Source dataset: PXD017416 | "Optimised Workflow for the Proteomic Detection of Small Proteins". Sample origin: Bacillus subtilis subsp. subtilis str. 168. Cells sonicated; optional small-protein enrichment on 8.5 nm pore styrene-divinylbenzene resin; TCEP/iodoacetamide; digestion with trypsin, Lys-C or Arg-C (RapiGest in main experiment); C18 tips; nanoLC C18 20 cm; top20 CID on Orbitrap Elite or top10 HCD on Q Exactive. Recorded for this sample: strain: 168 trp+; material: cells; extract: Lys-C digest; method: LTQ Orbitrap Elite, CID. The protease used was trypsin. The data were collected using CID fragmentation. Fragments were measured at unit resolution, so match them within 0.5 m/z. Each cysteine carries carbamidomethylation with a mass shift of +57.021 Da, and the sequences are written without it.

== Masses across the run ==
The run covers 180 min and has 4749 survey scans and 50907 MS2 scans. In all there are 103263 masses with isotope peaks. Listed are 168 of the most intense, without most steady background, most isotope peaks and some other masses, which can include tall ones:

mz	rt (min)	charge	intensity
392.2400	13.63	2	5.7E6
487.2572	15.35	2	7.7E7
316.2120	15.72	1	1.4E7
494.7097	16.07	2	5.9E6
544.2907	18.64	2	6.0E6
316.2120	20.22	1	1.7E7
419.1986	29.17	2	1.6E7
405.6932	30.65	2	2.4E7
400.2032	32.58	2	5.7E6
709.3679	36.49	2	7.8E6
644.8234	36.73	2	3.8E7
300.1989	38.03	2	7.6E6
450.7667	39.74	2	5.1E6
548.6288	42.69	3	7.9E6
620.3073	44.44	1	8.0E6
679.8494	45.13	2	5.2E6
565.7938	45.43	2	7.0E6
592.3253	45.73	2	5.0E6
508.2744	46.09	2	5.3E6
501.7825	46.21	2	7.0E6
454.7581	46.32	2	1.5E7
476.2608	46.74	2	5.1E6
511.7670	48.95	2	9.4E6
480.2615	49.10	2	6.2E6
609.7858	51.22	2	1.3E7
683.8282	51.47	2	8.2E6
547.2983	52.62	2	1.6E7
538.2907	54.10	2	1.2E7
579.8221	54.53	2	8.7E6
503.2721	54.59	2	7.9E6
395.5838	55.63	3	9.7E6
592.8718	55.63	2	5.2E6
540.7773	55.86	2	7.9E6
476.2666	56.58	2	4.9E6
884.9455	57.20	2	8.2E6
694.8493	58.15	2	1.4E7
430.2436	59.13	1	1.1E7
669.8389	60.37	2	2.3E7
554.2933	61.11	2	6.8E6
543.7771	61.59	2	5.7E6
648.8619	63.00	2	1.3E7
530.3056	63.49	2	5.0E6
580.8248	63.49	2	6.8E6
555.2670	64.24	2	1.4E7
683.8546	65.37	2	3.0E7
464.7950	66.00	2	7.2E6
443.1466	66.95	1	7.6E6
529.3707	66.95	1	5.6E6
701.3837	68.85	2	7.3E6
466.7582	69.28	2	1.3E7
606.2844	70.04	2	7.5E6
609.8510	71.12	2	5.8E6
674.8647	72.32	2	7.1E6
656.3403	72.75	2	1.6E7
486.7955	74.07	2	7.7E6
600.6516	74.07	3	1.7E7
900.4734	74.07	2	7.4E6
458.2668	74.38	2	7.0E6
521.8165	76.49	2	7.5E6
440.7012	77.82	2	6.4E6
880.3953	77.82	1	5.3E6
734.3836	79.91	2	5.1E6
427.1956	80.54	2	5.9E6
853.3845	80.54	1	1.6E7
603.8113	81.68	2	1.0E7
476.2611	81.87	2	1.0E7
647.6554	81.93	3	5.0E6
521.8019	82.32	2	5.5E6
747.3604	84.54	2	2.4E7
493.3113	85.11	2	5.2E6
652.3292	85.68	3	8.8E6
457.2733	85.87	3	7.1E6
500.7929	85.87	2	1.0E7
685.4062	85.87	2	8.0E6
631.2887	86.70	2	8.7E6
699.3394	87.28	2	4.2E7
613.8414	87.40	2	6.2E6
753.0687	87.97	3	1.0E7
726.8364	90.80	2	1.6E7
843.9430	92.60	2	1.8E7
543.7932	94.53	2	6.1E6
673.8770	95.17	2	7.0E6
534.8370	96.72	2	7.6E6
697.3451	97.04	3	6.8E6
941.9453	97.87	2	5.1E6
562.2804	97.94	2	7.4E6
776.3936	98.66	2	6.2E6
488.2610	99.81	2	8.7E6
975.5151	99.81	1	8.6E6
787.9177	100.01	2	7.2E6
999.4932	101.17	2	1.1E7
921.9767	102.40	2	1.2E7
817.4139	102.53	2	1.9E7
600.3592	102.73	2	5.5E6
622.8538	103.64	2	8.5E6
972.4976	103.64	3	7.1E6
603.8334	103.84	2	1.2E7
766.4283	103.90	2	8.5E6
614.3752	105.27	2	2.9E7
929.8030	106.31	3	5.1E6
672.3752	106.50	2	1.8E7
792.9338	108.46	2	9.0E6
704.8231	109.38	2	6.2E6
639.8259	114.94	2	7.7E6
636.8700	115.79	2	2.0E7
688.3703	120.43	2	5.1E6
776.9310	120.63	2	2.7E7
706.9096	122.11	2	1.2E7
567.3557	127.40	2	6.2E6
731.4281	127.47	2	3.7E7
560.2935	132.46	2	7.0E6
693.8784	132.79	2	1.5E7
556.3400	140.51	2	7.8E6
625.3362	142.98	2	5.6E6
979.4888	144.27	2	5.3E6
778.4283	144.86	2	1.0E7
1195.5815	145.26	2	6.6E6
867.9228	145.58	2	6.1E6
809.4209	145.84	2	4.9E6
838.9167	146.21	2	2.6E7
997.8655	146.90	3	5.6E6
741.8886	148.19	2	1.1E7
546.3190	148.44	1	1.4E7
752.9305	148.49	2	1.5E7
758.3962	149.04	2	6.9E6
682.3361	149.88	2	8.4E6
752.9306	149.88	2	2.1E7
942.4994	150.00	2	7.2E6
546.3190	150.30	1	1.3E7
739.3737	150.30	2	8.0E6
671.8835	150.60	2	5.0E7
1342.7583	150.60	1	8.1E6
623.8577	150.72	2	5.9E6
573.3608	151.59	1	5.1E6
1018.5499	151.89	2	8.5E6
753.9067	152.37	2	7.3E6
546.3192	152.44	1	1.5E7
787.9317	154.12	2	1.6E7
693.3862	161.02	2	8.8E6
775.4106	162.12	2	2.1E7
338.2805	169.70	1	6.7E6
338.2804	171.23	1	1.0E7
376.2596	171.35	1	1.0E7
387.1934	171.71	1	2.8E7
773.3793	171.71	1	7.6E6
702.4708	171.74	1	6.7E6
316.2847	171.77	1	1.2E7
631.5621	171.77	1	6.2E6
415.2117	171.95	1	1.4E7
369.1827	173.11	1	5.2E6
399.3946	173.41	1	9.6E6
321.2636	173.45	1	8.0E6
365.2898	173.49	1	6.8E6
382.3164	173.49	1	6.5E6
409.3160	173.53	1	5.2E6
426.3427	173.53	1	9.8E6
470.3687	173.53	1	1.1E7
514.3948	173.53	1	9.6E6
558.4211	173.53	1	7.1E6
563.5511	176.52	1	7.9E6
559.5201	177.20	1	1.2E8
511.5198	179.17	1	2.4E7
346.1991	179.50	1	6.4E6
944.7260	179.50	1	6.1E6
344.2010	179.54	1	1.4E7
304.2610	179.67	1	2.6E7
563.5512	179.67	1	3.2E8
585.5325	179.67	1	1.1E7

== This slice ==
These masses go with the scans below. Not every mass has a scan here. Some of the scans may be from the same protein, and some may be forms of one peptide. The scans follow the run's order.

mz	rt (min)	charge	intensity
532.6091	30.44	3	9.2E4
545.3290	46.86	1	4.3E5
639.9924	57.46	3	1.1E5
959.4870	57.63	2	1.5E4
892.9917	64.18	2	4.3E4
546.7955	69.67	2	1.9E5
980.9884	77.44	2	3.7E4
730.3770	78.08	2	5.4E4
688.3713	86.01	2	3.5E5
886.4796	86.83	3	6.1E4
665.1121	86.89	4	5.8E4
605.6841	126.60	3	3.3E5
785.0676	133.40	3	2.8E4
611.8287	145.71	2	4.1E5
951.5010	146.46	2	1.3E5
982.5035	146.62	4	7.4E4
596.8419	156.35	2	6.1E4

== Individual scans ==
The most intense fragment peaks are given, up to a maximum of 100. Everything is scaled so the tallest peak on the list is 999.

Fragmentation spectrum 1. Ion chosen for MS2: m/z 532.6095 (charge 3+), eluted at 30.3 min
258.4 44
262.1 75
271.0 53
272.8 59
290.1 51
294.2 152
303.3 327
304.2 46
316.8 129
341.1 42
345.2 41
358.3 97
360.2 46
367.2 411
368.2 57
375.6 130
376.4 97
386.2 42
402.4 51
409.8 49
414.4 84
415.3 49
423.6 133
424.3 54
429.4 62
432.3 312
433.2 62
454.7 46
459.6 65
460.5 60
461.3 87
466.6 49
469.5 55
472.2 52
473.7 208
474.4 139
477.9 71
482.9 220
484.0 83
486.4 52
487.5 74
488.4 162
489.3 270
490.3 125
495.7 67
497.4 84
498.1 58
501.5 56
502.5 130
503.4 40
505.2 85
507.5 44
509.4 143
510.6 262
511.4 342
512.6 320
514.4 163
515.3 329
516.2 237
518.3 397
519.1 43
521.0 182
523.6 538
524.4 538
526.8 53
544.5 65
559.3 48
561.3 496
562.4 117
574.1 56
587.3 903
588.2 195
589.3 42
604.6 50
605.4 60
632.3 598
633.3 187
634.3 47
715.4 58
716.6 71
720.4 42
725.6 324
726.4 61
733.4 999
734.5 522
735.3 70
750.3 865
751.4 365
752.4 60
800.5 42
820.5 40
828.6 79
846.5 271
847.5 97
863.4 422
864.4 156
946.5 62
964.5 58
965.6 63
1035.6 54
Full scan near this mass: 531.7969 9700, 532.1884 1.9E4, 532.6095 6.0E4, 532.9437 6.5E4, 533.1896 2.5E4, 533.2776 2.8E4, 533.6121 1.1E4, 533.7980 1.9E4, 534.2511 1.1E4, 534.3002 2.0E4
Sequences that fit:
#1 [Carbamyl]-SSRNVYLTAEERK - 0.65
From: Pantothenate synthetase (panC, P52998), if the peptide is right
Fragment ions:
294.2	b5^2
303.3	y2
316.8	y5^2
358.3	y6-18^2
367.2	y6^2
375.6	b6^2
432.3	y3
433.2	y3+i
473.7	b8-18^2
482.9	b8^2
488.4	b4
489.3	y12^3
505.2	y8^2
509.4	b9-18^2
518.3	b9^2
561.3	y4
562.4	y4+i
587.3	b5
588.2	b5+i
632.3	y5
633.3	y5+i
725.6	b12^2
733.4	y6 or y12^2
750.3	b6
751.4	b6+i
846.5	y7
847.5	y7+i
863.4	b7
864.4	b7+i
946.5	b8-18
964.5	b8
1035.6	b9

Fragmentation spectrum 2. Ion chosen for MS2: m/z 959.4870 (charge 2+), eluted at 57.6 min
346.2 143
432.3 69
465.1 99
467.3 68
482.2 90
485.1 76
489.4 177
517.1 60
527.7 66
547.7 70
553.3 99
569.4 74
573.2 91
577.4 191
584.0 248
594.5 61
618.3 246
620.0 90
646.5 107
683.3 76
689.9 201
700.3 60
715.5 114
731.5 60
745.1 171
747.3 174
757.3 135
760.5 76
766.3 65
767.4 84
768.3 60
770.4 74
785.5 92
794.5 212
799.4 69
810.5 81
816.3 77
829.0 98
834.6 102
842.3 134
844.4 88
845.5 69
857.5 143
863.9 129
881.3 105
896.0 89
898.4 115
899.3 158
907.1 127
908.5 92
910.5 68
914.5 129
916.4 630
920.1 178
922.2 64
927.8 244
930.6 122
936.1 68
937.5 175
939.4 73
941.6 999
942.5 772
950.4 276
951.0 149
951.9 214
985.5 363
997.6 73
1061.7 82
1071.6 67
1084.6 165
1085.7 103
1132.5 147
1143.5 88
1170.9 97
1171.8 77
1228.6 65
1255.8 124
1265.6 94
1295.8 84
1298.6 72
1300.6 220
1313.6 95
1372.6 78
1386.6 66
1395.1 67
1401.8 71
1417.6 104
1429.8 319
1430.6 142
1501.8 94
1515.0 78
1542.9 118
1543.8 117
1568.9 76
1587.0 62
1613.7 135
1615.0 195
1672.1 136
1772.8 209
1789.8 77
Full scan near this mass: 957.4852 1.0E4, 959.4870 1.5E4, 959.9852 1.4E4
Sequences that fit:
#1 SNNSNRLAQVSEEIAGTK - 0.99
From: 4-hydroxy-3-methylbut-2-enyl diphosphate reductase (ispH, P54473)
Fragment ions:
467.3	y9^2
489.4	y5
517.1	b5
618.3	y6
715.5	b13^2
747.3	y7
834.6	y8
857.5	b8
916.4	y17^2 or y9-17
950.4	precursor-18^2
985.5	b9
1061.7	y10
1084.6	b10
1085.7	b10+i
1132.5	y11
1228.6	y12-17
1300.6	b12
1401.8	y13
1429.8	b13
1430.6	b13+i
1542.9	b14
1543.8	b14+i
1613.7	b15

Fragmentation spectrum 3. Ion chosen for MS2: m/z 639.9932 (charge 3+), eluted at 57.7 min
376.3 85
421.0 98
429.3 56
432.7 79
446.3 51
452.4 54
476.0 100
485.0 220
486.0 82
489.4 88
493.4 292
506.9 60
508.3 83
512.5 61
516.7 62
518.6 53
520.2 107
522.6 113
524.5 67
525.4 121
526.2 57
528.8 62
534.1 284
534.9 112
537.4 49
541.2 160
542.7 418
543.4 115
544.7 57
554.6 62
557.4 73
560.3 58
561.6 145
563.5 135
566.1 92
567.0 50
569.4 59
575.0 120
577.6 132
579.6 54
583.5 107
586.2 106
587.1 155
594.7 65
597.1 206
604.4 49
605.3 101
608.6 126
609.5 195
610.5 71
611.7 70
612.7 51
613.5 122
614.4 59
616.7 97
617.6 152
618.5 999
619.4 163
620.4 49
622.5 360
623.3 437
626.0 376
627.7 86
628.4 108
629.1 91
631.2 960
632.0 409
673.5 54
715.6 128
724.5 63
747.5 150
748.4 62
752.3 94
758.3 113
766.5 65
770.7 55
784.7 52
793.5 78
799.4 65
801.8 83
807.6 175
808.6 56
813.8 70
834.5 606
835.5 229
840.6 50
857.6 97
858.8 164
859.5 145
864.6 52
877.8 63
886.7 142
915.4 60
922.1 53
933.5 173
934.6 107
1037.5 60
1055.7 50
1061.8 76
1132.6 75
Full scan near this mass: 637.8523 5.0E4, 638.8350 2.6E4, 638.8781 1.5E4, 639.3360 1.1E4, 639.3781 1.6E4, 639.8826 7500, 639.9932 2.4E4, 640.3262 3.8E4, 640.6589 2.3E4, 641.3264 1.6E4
Same neutral mass as scan 2, in a different charge state and at about the same time. Recurring here: that scan's b8, b13^2, y5, y6, y7, y8 and y11.
Sequences that fit:
#1 SNNSNRLAQVSEEIAGTK - 0.99
From: 4-hydroxy-3-methylbut-2-enyl diphosphate reductase (ispH, P54473)
Fragment ions:
376.3	y4
489.4	y5
493.4	b9^2
542.7	b10^2
618.5	y6
619.4	y6+i
623.3	y12^2
673.5	b6
715.6	b13^2
747.5	y7
748.4	y7+i
801.8	y15^2
807.6	b15^2
834.5	y8
835.5	y8+i
857.6	b8
886.7	b17^2
933.5	y9
934.6	y9+i
1132.6	y11

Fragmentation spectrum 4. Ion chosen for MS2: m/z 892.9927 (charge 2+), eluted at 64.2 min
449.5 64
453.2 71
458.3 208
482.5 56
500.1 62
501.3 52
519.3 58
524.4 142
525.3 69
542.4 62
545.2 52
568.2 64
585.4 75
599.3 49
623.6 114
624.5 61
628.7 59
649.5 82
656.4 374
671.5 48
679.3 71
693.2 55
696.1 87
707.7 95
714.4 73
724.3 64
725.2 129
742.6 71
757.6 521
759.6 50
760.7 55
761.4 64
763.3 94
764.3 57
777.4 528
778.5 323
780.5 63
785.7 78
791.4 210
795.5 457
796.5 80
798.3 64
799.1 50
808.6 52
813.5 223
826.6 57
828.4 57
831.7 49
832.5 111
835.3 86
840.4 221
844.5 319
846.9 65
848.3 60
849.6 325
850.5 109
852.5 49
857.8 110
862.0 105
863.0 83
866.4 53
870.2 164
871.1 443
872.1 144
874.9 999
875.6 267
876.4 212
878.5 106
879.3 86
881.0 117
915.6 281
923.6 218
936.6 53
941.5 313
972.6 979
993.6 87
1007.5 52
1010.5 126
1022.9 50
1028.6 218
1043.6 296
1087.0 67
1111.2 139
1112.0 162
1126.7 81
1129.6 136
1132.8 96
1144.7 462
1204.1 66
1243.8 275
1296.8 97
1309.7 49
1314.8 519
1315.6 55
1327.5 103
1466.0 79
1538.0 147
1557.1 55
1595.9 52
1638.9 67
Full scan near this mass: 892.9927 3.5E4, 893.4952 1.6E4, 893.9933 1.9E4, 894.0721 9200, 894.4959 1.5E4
Sequences that fit:
#1 GVNTVAVTAGASTPTPITK - 0.99
From: 4-hydroxy-3-methylbut-2-enyl diphosphate reductase (ispH, P54473)
Fragment ions:
453.2	b5-18
458.3	y4
524.4	b6-18
623.6	b7-18
656.4	y6
707.7	y15^2
714.4	a8
742.6	b8
757.6	y7
795.5	b9-18
813.5	b9
826.6	y8-18
844.5	y8
852.5	b10-18
915.6	y9
923.6	b11-18
941.5	b11
972.6	y10
1010.5	b12-18
1028.6	b12
1043.6	y11
1126.7	y12-18
1129.6	b13
1144.7	y12
1243.8	y13
1296.8	y14-18
1309.7	b15-18
1314.8	y14
1315.6	y14+i
1538.0	b17
1638.9	b18

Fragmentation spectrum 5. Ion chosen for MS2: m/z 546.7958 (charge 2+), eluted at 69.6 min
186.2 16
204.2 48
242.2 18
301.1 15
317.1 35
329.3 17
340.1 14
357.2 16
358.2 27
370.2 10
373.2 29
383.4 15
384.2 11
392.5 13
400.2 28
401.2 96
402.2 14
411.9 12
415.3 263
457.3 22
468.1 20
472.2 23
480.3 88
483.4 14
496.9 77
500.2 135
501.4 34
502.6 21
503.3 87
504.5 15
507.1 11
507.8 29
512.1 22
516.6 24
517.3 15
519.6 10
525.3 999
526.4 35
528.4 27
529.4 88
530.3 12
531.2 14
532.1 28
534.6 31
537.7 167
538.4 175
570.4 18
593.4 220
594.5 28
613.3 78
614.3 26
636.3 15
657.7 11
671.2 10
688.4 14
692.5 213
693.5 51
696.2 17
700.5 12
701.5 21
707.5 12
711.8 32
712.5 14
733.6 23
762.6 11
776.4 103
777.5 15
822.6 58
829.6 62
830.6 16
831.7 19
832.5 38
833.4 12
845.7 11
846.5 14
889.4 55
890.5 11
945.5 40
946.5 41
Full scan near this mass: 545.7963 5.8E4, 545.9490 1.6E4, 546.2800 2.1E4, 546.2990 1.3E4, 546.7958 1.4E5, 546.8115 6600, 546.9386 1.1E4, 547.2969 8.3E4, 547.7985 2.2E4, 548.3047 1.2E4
Sequences that fit:
#1 [Carbamyl]-GYHVIYIGK - 0.85
From: 4-hydroxy-3-methylbut-2-enyl diphosphate reductase (ispH, P54473)
Fragment ions:
204.2	y2
317.1	y3
373.2	a3
401.2	b3
402.2	b3+i
415.3	y7^2
472.2	a4
480.3	y4
496.9	y8^2
500.2	b4
501.4	b4+i
537.7	precursor-18^2
593.4	y5
594.5	y5+i
613.3	b5
614.3	b5+i
692.5	y6
693.5	y6+i
776.4	b6
777.5	b6+i
829.6	y7
830.6	y7+i
889.4	b7
890.5	b7+i
946.5	b8

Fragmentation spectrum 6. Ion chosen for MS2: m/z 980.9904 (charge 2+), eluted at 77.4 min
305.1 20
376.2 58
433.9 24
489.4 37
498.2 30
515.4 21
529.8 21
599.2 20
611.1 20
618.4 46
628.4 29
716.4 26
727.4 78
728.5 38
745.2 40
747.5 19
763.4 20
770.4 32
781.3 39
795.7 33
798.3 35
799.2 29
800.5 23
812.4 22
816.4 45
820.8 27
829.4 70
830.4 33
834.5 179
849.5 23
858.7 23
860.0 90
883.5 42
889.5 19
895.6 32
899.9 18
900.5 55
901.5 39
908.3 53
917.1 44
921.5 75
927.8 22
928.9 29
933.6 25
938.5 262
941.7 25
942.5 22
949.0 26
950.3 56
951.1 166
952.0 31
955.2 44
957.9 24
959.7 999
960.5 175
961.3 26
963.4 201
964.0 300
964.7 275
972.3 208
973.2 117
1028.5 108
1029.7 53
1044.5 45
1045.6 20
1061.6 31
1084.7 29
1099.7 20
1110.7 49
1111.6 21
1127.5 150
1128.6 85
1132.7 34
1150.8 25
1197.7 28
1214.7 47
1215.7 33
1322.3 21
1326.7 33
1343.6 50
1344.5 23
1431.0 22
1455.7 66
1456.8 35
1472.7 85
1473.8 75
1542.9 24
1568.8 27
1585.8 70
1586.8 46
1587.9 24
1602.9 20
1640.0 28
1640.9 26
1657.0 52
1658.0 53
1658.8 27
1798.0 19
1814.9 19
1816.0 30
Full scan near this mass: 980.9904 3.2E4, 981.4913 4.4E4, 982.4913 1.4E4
Compared with scan 2, the neutral mass is about 43.01 Da heavier. The peaks in common include scan 2's y5, y6, y7, y8, y10 and y11. Moved by the same mass: that scan's b8 to 900.5, b9 to 1028.5, b10 to 1127.5, b12 to 1343.6, b13 to 1472.7.
Sequences that fit:
#1 [Carbamyl]-SNNSNRLAQVSEEIAGTK - 0.85
From: 4-hydroxy-3-methylbut-2-enyl diphosphate reductase (ispH, P54473)
Fragment ions:
376.2	y4
489.4	y5
618.4	y6
716.4	b6
747.5	y7
812.4	b7-17
816.4	y8-18
829.4	b7
830.4	b7+i
834.5	y8
883.5	b8-17
900.5	b8
901.5	b8+i
933.6	y9
972.3	precursor-18^2
1028.5	b9
1029.7	b9+i
1061.6	y10
1127.5	b10
1128.6	b10+i
1132.7	y11
1214.7	b11
1215.7	b11+i
1326.7	b12-17
1343.6	b12
1344.5	b12+i
1455.7	b13-17
1456.8	b13-17+i
1472.7	b13
1473.8	b13+i
1568.8	b14-17
1602.9	y15
1657.0	b15
1658.0	b15+i
1798.0	b17-17
1814.9	b17

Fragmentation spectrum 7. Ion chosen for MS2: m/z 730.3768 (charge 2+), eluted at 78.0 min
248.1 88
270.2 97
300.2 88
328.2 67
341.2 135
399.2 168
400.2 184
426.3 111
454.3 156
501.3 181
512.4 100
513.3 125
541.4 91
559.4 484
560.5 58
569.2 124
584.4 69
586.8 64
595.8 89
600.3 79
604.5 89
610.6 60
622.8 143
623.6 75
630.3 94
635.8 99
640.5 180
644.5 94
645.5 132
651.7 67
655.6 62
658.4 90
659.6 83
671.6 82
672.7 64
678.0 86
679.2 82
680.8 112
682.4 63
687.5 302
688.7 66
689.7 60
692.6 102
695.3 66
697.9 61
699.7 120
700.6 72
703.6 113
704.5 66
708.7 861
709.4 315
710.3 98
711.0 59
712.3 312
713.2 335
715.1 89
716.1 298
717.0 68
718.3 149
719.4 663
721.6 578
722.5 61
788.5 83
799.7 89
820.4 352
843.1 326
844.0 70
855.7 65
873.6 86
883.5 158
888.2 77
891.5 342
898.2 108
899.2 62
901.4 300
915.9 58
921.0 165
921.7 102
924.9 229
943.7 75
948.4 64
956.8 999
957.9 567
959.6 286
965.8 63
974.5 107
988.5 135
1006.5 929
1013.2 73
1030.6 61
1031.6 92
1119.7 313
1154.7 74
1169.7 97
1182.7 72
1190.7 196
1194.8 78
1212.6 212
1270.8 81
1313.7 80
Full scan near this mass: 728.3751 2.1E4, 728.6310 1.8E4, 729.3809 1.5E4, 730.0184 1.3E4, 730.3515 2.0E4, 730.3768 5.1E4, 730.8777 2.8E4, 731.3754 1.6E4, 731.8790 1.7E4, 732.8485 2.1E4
Sequences that fit:
#1 GLVAIDATCPDVTK - 0.99
From: 4-hydroxy-3-methylbut-2-enyl diphosphate reductase (ispH, P54473)
Fragment ions:
248.1	y2
270.2	b3
341.2	b4
426.3	a5
454.3	b5
541.4	a6 or y5-18
559.4	y5
560.5	y5+i
595.8	y11^2
640.5	b7
645.5	y12^2
719.4	y6
721.6	precursor-18^2
820.4	y7
883.5	b9-18
891.5	y8
901.4	b9
988.5	y9-18
1006.5	y9
1119.7	y10
1190.7	y11
1194.8	b12-18
1212.6	b12
1313.7	b13

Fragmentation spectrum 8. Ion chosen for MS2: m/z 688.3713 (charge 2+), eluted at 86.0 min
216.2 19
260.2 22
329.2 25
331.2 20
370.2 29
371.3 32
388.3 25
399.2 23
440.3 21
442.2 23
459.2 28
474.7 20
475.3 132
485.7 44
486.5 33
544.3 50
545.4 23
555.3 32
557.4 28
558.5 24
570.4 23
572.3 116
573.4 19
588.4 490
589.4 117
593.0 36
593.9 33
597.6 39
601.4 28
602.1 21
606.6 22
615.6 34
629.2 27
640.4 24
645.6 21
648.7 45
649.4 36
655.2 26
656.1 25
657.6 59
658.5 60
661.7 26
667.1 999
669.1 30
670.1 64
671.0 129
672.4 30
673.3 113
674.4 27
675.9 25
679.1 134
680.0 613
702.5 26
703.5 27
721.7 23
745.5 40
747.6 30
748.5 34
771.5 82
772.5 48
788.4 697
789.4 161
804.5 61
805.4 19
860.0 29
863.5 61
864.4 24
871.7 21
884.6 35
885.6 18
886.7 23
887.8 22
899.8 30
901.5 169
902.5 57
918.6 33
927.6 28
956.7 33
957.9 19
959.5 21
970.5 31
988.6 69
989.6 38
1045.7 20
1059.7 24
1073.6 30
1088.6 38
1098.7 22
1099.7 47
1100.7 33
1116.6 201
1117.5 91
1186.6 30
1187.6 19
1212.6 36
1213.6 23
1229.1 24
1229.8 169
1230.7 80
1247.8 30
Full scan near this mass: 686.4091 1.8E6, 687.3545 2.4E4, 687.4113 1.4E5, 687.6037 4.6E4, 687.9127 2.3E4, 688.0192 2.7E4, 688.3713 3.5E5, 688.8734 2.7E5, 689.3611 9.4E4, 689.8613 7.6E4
Sequences that fit:
#1 [Carbamyl]-MRQITDISQLK - 0.90
From: Pantothenate synthetase (panC, P52998)
Fragment ions:
260.2	y2
331.2	b2
371.3	y3-17
388.3	y3
442.2	b3-17
459.2	b3
475.3	y4
544.3	a4
555.3	b4-17
570.4	y5-18
572.3	b4
573.4	b4+i
588.4	y5
589.4	y5+i
673.3	b5
674.4	b5+i
703.5	y6
771.5	b6-17
772.5	b6-17+i
788.4	b6
789.4	b6+i
804.5	y7
805.4	y7+i
901.5	b7
902.5	b7+i
970.5	b8-18
988.6	b8
989.6	b8+i
1098.7	b9-18
1116.6	b9
1117.5	b9+i
1212.6	b10-17
1213.6	b10-17+i
1229.8	b10
1230.7	b10+i

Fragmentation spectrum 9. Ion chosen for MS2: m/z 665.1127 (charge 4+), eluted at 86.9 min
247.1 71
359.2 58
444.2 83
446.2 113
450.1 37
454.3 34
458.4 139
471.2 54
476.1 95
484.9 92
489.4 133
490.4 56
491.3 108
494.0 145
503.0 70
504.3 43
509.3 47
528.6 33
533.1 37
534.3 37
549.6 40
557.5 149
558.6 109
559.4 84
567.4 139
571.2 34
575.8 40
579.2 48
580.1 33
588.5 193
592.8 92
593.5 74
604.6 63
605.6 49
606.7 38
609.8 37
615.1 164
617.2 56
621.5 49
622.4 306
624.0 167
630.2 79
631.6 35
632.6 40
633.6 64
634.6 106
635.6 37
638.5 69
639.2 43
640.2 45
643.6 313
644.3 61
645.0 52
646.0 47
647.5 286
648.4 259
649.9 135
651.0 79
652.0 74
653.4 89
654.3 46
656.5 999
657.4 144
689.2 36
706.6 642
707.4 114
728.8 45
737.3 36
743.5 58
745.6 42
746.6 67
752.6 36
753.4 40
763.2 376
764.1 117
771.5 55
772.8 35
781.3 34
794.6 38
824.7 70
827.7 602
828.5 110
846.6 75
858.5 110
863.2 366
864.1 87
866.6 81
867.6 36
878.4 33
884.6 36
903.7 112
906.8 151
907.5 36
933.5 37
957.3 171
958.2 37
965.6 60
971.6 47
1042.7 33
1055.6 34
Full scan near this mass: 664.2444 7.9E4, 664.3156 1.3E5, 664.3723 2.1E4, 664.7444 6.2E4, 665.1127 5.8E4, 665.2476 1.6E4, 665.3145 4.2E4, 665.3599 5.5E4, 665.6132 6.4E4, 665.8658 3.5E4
Sequences that fit:
#1 LYRALQTSAELVQAGERDPEAVIK - 0.99
From: Pantothenate synthetase (panC, P52998)
Fragment ions:
359.2	y3
504.3	b4
557.5	y10^2
567.4	b10^2
656.5	y6
657.4	y6+i
706.6	y13^2
763.2	y14^2
771.5	y7
827.7	y15^2
846.6	b7
863.2	y16^2
906.8	y17^2
933.5	b8
957.3	y18^2

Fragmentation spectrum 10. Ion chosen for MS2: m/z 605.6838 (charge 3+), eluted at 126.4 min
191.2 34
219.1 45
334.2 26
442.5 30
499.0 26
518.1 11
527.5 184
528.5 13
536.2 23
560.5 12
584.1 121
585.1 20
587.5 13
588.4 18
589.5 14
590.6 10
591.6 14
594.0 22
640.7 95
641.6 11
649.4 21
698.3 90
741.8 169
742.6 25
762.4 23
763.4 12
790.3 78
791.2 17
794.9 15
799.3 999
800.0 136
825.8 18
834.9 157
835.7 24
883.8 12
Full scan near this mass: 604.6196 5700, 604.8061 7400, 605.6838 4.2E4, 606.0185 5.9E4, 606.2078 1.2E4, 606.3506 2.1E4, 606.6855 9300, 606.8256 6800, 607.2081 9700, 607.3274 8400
Sequences that fit:
#1 FADSDLIGLPIRITVGK - 0.99
From: Proline--tRNA ligase (proS, O31755)
Fragment ions:
191.2	a2
219.1	b2
334.2	b3
442.5	y8^2
499.0	y9^2
527.5	y10^2
536.2	b5
584.1	y11^2
640.7	y12^2
649.4	b6
698.3	y13^2
741.8	y14^2
762.4	b7
763.4	b7+i
799.3	y15^2
834.9	b16^2 or y16^2

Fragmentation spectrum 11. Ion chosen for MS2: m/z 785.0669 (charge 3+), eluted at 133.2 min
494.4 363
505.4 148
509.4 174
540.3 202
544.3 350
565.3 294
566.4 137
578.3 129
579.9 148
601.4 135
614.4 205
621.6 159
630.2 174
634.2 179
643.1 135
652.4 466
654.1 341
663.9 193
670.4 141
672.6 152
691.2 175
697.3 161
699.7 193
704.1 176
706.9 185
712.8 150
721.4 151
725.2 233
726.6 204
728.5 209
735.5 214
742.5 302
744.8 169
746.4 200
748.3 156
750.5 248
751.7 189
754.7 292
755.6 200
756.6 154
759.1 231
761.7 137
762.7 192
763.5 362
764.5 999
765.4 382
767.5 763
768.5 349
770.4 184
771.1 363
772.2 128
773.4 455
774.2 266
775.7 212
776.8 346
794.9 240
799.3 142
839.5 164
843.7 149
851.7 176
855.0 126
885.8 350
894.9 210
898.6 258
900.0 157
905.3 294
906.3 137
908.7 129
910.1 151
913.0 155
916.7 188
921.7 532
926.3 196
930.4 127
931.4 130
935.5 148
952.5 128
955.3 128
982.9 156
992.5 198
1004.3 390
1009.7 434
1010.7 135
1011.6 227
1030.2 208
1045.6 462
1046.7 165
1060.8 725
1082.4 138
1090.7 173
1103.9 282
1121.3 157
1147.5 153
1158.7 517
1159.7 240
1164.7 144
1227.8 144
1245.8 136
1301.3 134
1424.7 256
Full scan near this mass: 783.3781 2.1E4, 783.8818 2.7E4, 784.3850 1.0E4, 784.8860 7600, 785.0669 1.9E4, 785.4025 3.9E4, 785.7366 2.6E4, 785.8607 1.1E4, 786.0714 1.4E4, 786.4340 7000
Sequences that fit:
#1 [Carbamyl]-IRQTGESTEISVDELSAFISK - 0.60
From: Proline--tRNA ligase (proS, O31755), if the peptide is right
Fragment ions:
494.4	y4
565.3	y5
566.4	y5+i
579.9	b10^2
652.4	y6
728.5	b6
794.9	b14^2
851.7	b15^2
921.7	b17-18^2
1004.3	b18^2
1009.7	y9
1010.7	y9+i
1045.6	b9
1046.7	b9+i
1060.8	b19^2
1158.7	b10
1159.7	b10+i
1245.8	b11

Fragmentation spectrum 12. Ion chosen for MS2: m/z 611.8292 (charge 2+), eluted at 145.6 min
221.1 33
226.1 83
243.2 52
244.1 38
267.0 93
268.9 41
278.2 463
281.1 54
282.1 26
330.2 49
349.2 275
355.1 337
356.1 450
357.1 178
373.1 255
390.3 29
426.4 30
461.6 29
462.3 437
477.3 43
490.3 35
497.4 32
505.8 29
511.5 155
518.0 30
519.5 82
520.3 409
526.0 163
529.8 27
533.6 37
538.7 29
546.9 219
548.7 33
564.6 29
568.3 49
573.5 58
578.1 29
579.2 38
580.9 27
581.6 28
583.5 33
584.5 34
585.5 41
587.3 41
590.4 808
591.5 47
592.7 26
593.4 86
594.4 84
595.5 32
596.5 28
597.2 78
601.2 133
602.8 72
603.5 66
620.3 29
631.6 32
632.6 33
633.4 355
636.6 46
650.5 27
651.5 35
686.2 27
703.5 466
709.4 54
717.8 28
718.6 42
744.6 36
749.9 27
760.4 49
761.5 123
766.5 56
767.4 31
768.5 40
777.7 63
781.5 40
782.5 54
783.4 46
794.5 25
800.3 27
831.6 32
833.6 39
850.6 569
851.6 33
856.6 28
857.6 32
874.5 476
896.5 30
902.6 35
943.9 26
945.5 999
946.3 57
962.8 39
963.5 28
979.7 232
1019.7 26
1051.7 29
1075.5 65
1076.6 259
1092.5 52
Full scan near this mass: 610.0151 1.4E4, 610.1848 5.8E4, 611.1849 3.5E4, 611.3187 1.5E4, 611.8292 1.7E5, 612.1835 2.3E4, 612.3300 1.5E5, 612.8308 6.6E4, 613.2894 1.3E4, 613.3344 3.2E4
Sequences that fit:
#1 [Carbamyl]-SLEFLQIAMK - 0.90
From: ComG operon repressor (comZ, O32437)
Fragment ions:
226.1	b2-18
278.2	y2
349.2	y3
373.1	b3
462.3	y4
520.3	b4
546.9	y9^2
590.4	y5
591.5	y5+i
633.4	b5
703.5	y6
761.5	b6
850.6	y7
851.6	y7+i
856.6	b7-18
874.5	b7
945.5	b8
946.3	b8+i
979.7	y8
1076.6	b9

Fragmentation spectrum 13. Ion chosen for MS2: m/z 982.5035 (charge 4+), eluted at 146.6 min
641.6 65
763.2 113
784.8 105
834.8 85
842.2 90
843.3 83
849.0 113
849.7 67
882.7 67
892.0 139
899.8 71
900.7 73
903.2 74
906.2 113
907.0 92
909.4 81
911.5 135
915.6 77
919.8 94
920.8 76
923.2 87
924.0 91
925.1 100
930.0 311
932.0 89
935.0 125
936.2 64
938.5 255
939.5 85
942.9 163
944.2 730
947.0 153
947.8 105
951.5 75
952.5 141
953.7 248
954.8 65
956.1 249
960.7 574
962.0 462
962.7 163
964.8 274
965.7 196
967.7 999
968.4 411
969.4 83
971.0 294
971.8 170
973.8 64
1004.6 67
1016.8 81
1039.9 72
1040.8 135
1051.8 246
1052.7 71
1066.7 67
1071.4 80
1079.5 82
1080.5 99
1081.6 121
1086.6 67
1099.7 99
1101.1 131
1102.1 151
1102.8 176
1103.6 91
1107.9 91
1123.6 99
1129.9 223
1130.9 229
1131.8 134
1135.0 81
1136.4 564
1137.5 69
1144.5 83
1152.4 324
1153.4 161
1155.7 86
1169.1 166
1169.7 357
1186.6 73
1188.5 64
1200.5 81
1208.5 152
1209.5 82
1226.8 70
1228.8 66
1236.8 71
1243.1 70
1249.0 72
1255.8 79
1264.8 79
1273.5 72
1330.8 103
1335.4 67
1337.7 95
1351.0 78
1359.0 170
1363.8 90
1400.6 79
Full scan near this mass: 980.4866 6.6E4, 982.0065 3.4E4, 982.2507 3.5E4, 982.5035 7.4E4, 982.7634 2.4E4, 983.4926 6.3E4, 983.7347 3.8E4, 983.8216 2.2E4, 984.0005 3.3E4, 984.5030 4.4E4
Sequences that fit: unknown

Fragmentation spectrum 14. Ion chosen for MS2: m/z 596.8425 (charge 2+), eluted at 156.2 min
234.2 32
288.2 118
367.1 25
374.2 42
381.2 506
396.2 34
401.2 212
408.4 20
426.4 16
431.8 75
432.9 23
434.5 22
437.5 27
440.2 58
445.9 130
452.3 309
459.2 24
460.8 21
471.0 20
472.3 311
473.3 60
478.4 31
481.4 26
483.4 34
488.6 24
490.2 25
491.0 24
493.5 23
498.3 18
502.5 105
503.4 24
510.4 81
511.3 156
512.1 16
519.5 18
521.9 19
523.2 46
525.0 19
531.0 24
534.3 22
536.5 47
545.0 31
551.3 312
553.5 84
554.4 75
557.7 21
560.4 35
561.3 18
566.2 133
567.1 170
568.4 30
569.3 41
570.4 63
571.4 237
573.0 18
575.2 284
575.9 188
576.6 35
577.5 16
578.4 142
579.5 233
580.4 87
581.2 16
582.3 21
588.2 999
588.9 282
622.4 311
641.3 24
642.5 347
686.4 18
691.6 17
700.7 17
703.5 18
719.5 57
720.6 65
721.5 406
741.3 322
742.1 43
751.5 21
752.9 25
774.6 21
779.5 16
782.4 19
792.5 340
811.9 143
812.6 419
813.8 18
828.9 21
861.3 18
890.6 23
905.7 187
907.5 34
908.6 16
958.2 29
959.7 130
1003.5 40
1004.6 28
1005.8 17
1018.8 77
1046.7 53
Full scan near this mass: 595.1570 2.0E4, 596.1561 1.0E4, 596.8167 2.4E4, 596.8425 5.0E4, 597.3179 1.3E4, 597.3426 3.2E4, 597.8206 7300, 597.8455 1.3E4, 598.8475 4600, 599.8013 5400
Sequences that fit:
#1 [Carbamyl]-MILAVAVAFSK - 0.90
From: Pantothenate synthetase (panC, P52998)
Fragment ions:
234.2	y2
288.2	b2
381.2	y3
401.2	b3
452.3	y4
472.3	b4
473.3	b4+i
534.3	y5-17
551.3	y5
571.4	b5
588.2	precursor-18^2
622.4	y6
642.5	b6
721.5	y7
741.3	b7
774.6	y8-18
792.5	y8
812.6	b8
905.7	y9
959.7	b9
1018.8	y10
1046.7	b10

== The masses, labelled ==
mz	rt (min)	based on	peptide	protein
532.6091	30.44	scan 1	[Carbamyl]-SSRNVYLTAEERK (uncertain)	panC, if the peptide is right
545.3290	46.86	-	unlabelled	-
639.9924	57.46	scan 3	SNNSNRLAQVSEEIAGTK	ispH
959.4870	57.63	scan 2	SNNSNRLAQVSEEIAGTK	ispH
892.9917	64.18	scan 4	GVNTVAVTAGASTPTPITK	ispH
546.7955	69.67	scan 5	[Carbamyl]-GYHVIYIGK	ispH
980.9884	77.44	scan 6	[Carbamyl]-SNNSNRLAQVSEEIAGTK	ispH
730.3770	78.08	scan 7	GLVAIDATCPDVTK	ispH
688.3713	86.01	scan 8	[Carbamyl]-MRQITDISQLK	panC
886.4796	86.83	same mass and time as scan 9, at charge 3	LYRALQTSAELVQAGERDPEAVIK	panC
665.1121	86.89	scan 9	LYRALQTSAELVQAGERDPEAVIK	panC
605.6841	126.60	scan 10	FADSDLIGLPIRITVGK	proS
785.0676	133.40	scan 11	[Carbamyl]-IRQTGESTEISVDELSAFISK (uncertain)	proS, if the peptide is right
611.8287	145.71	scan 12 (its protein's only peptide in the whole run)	[Carbamyl]-SLEFLQIAMK	comZ (rests on one peptide)
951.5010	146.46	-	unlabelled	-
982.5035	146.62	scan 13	unlabelled	-
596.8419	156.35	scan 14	[Carbamyl]-MILAVAVAFSK	panC

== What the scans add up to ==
- Scans 2, 3, 4, 5, 6 and 7: 4 peptides of 4-hydroxy-3-methylbut-2-enyl diphosphate reductase (ispH, P54473). These scans cover residues 95-108, 120-128, 226-243 and 260-278 of its 314 residues.
- Scans 8, 9 and 14: 3 peptides of Pantothenate synthetase (panC, P52998). These scans cover residues 1-11, 202-225 and 259-269 of its 286 residues. Scan 1 may belong here too.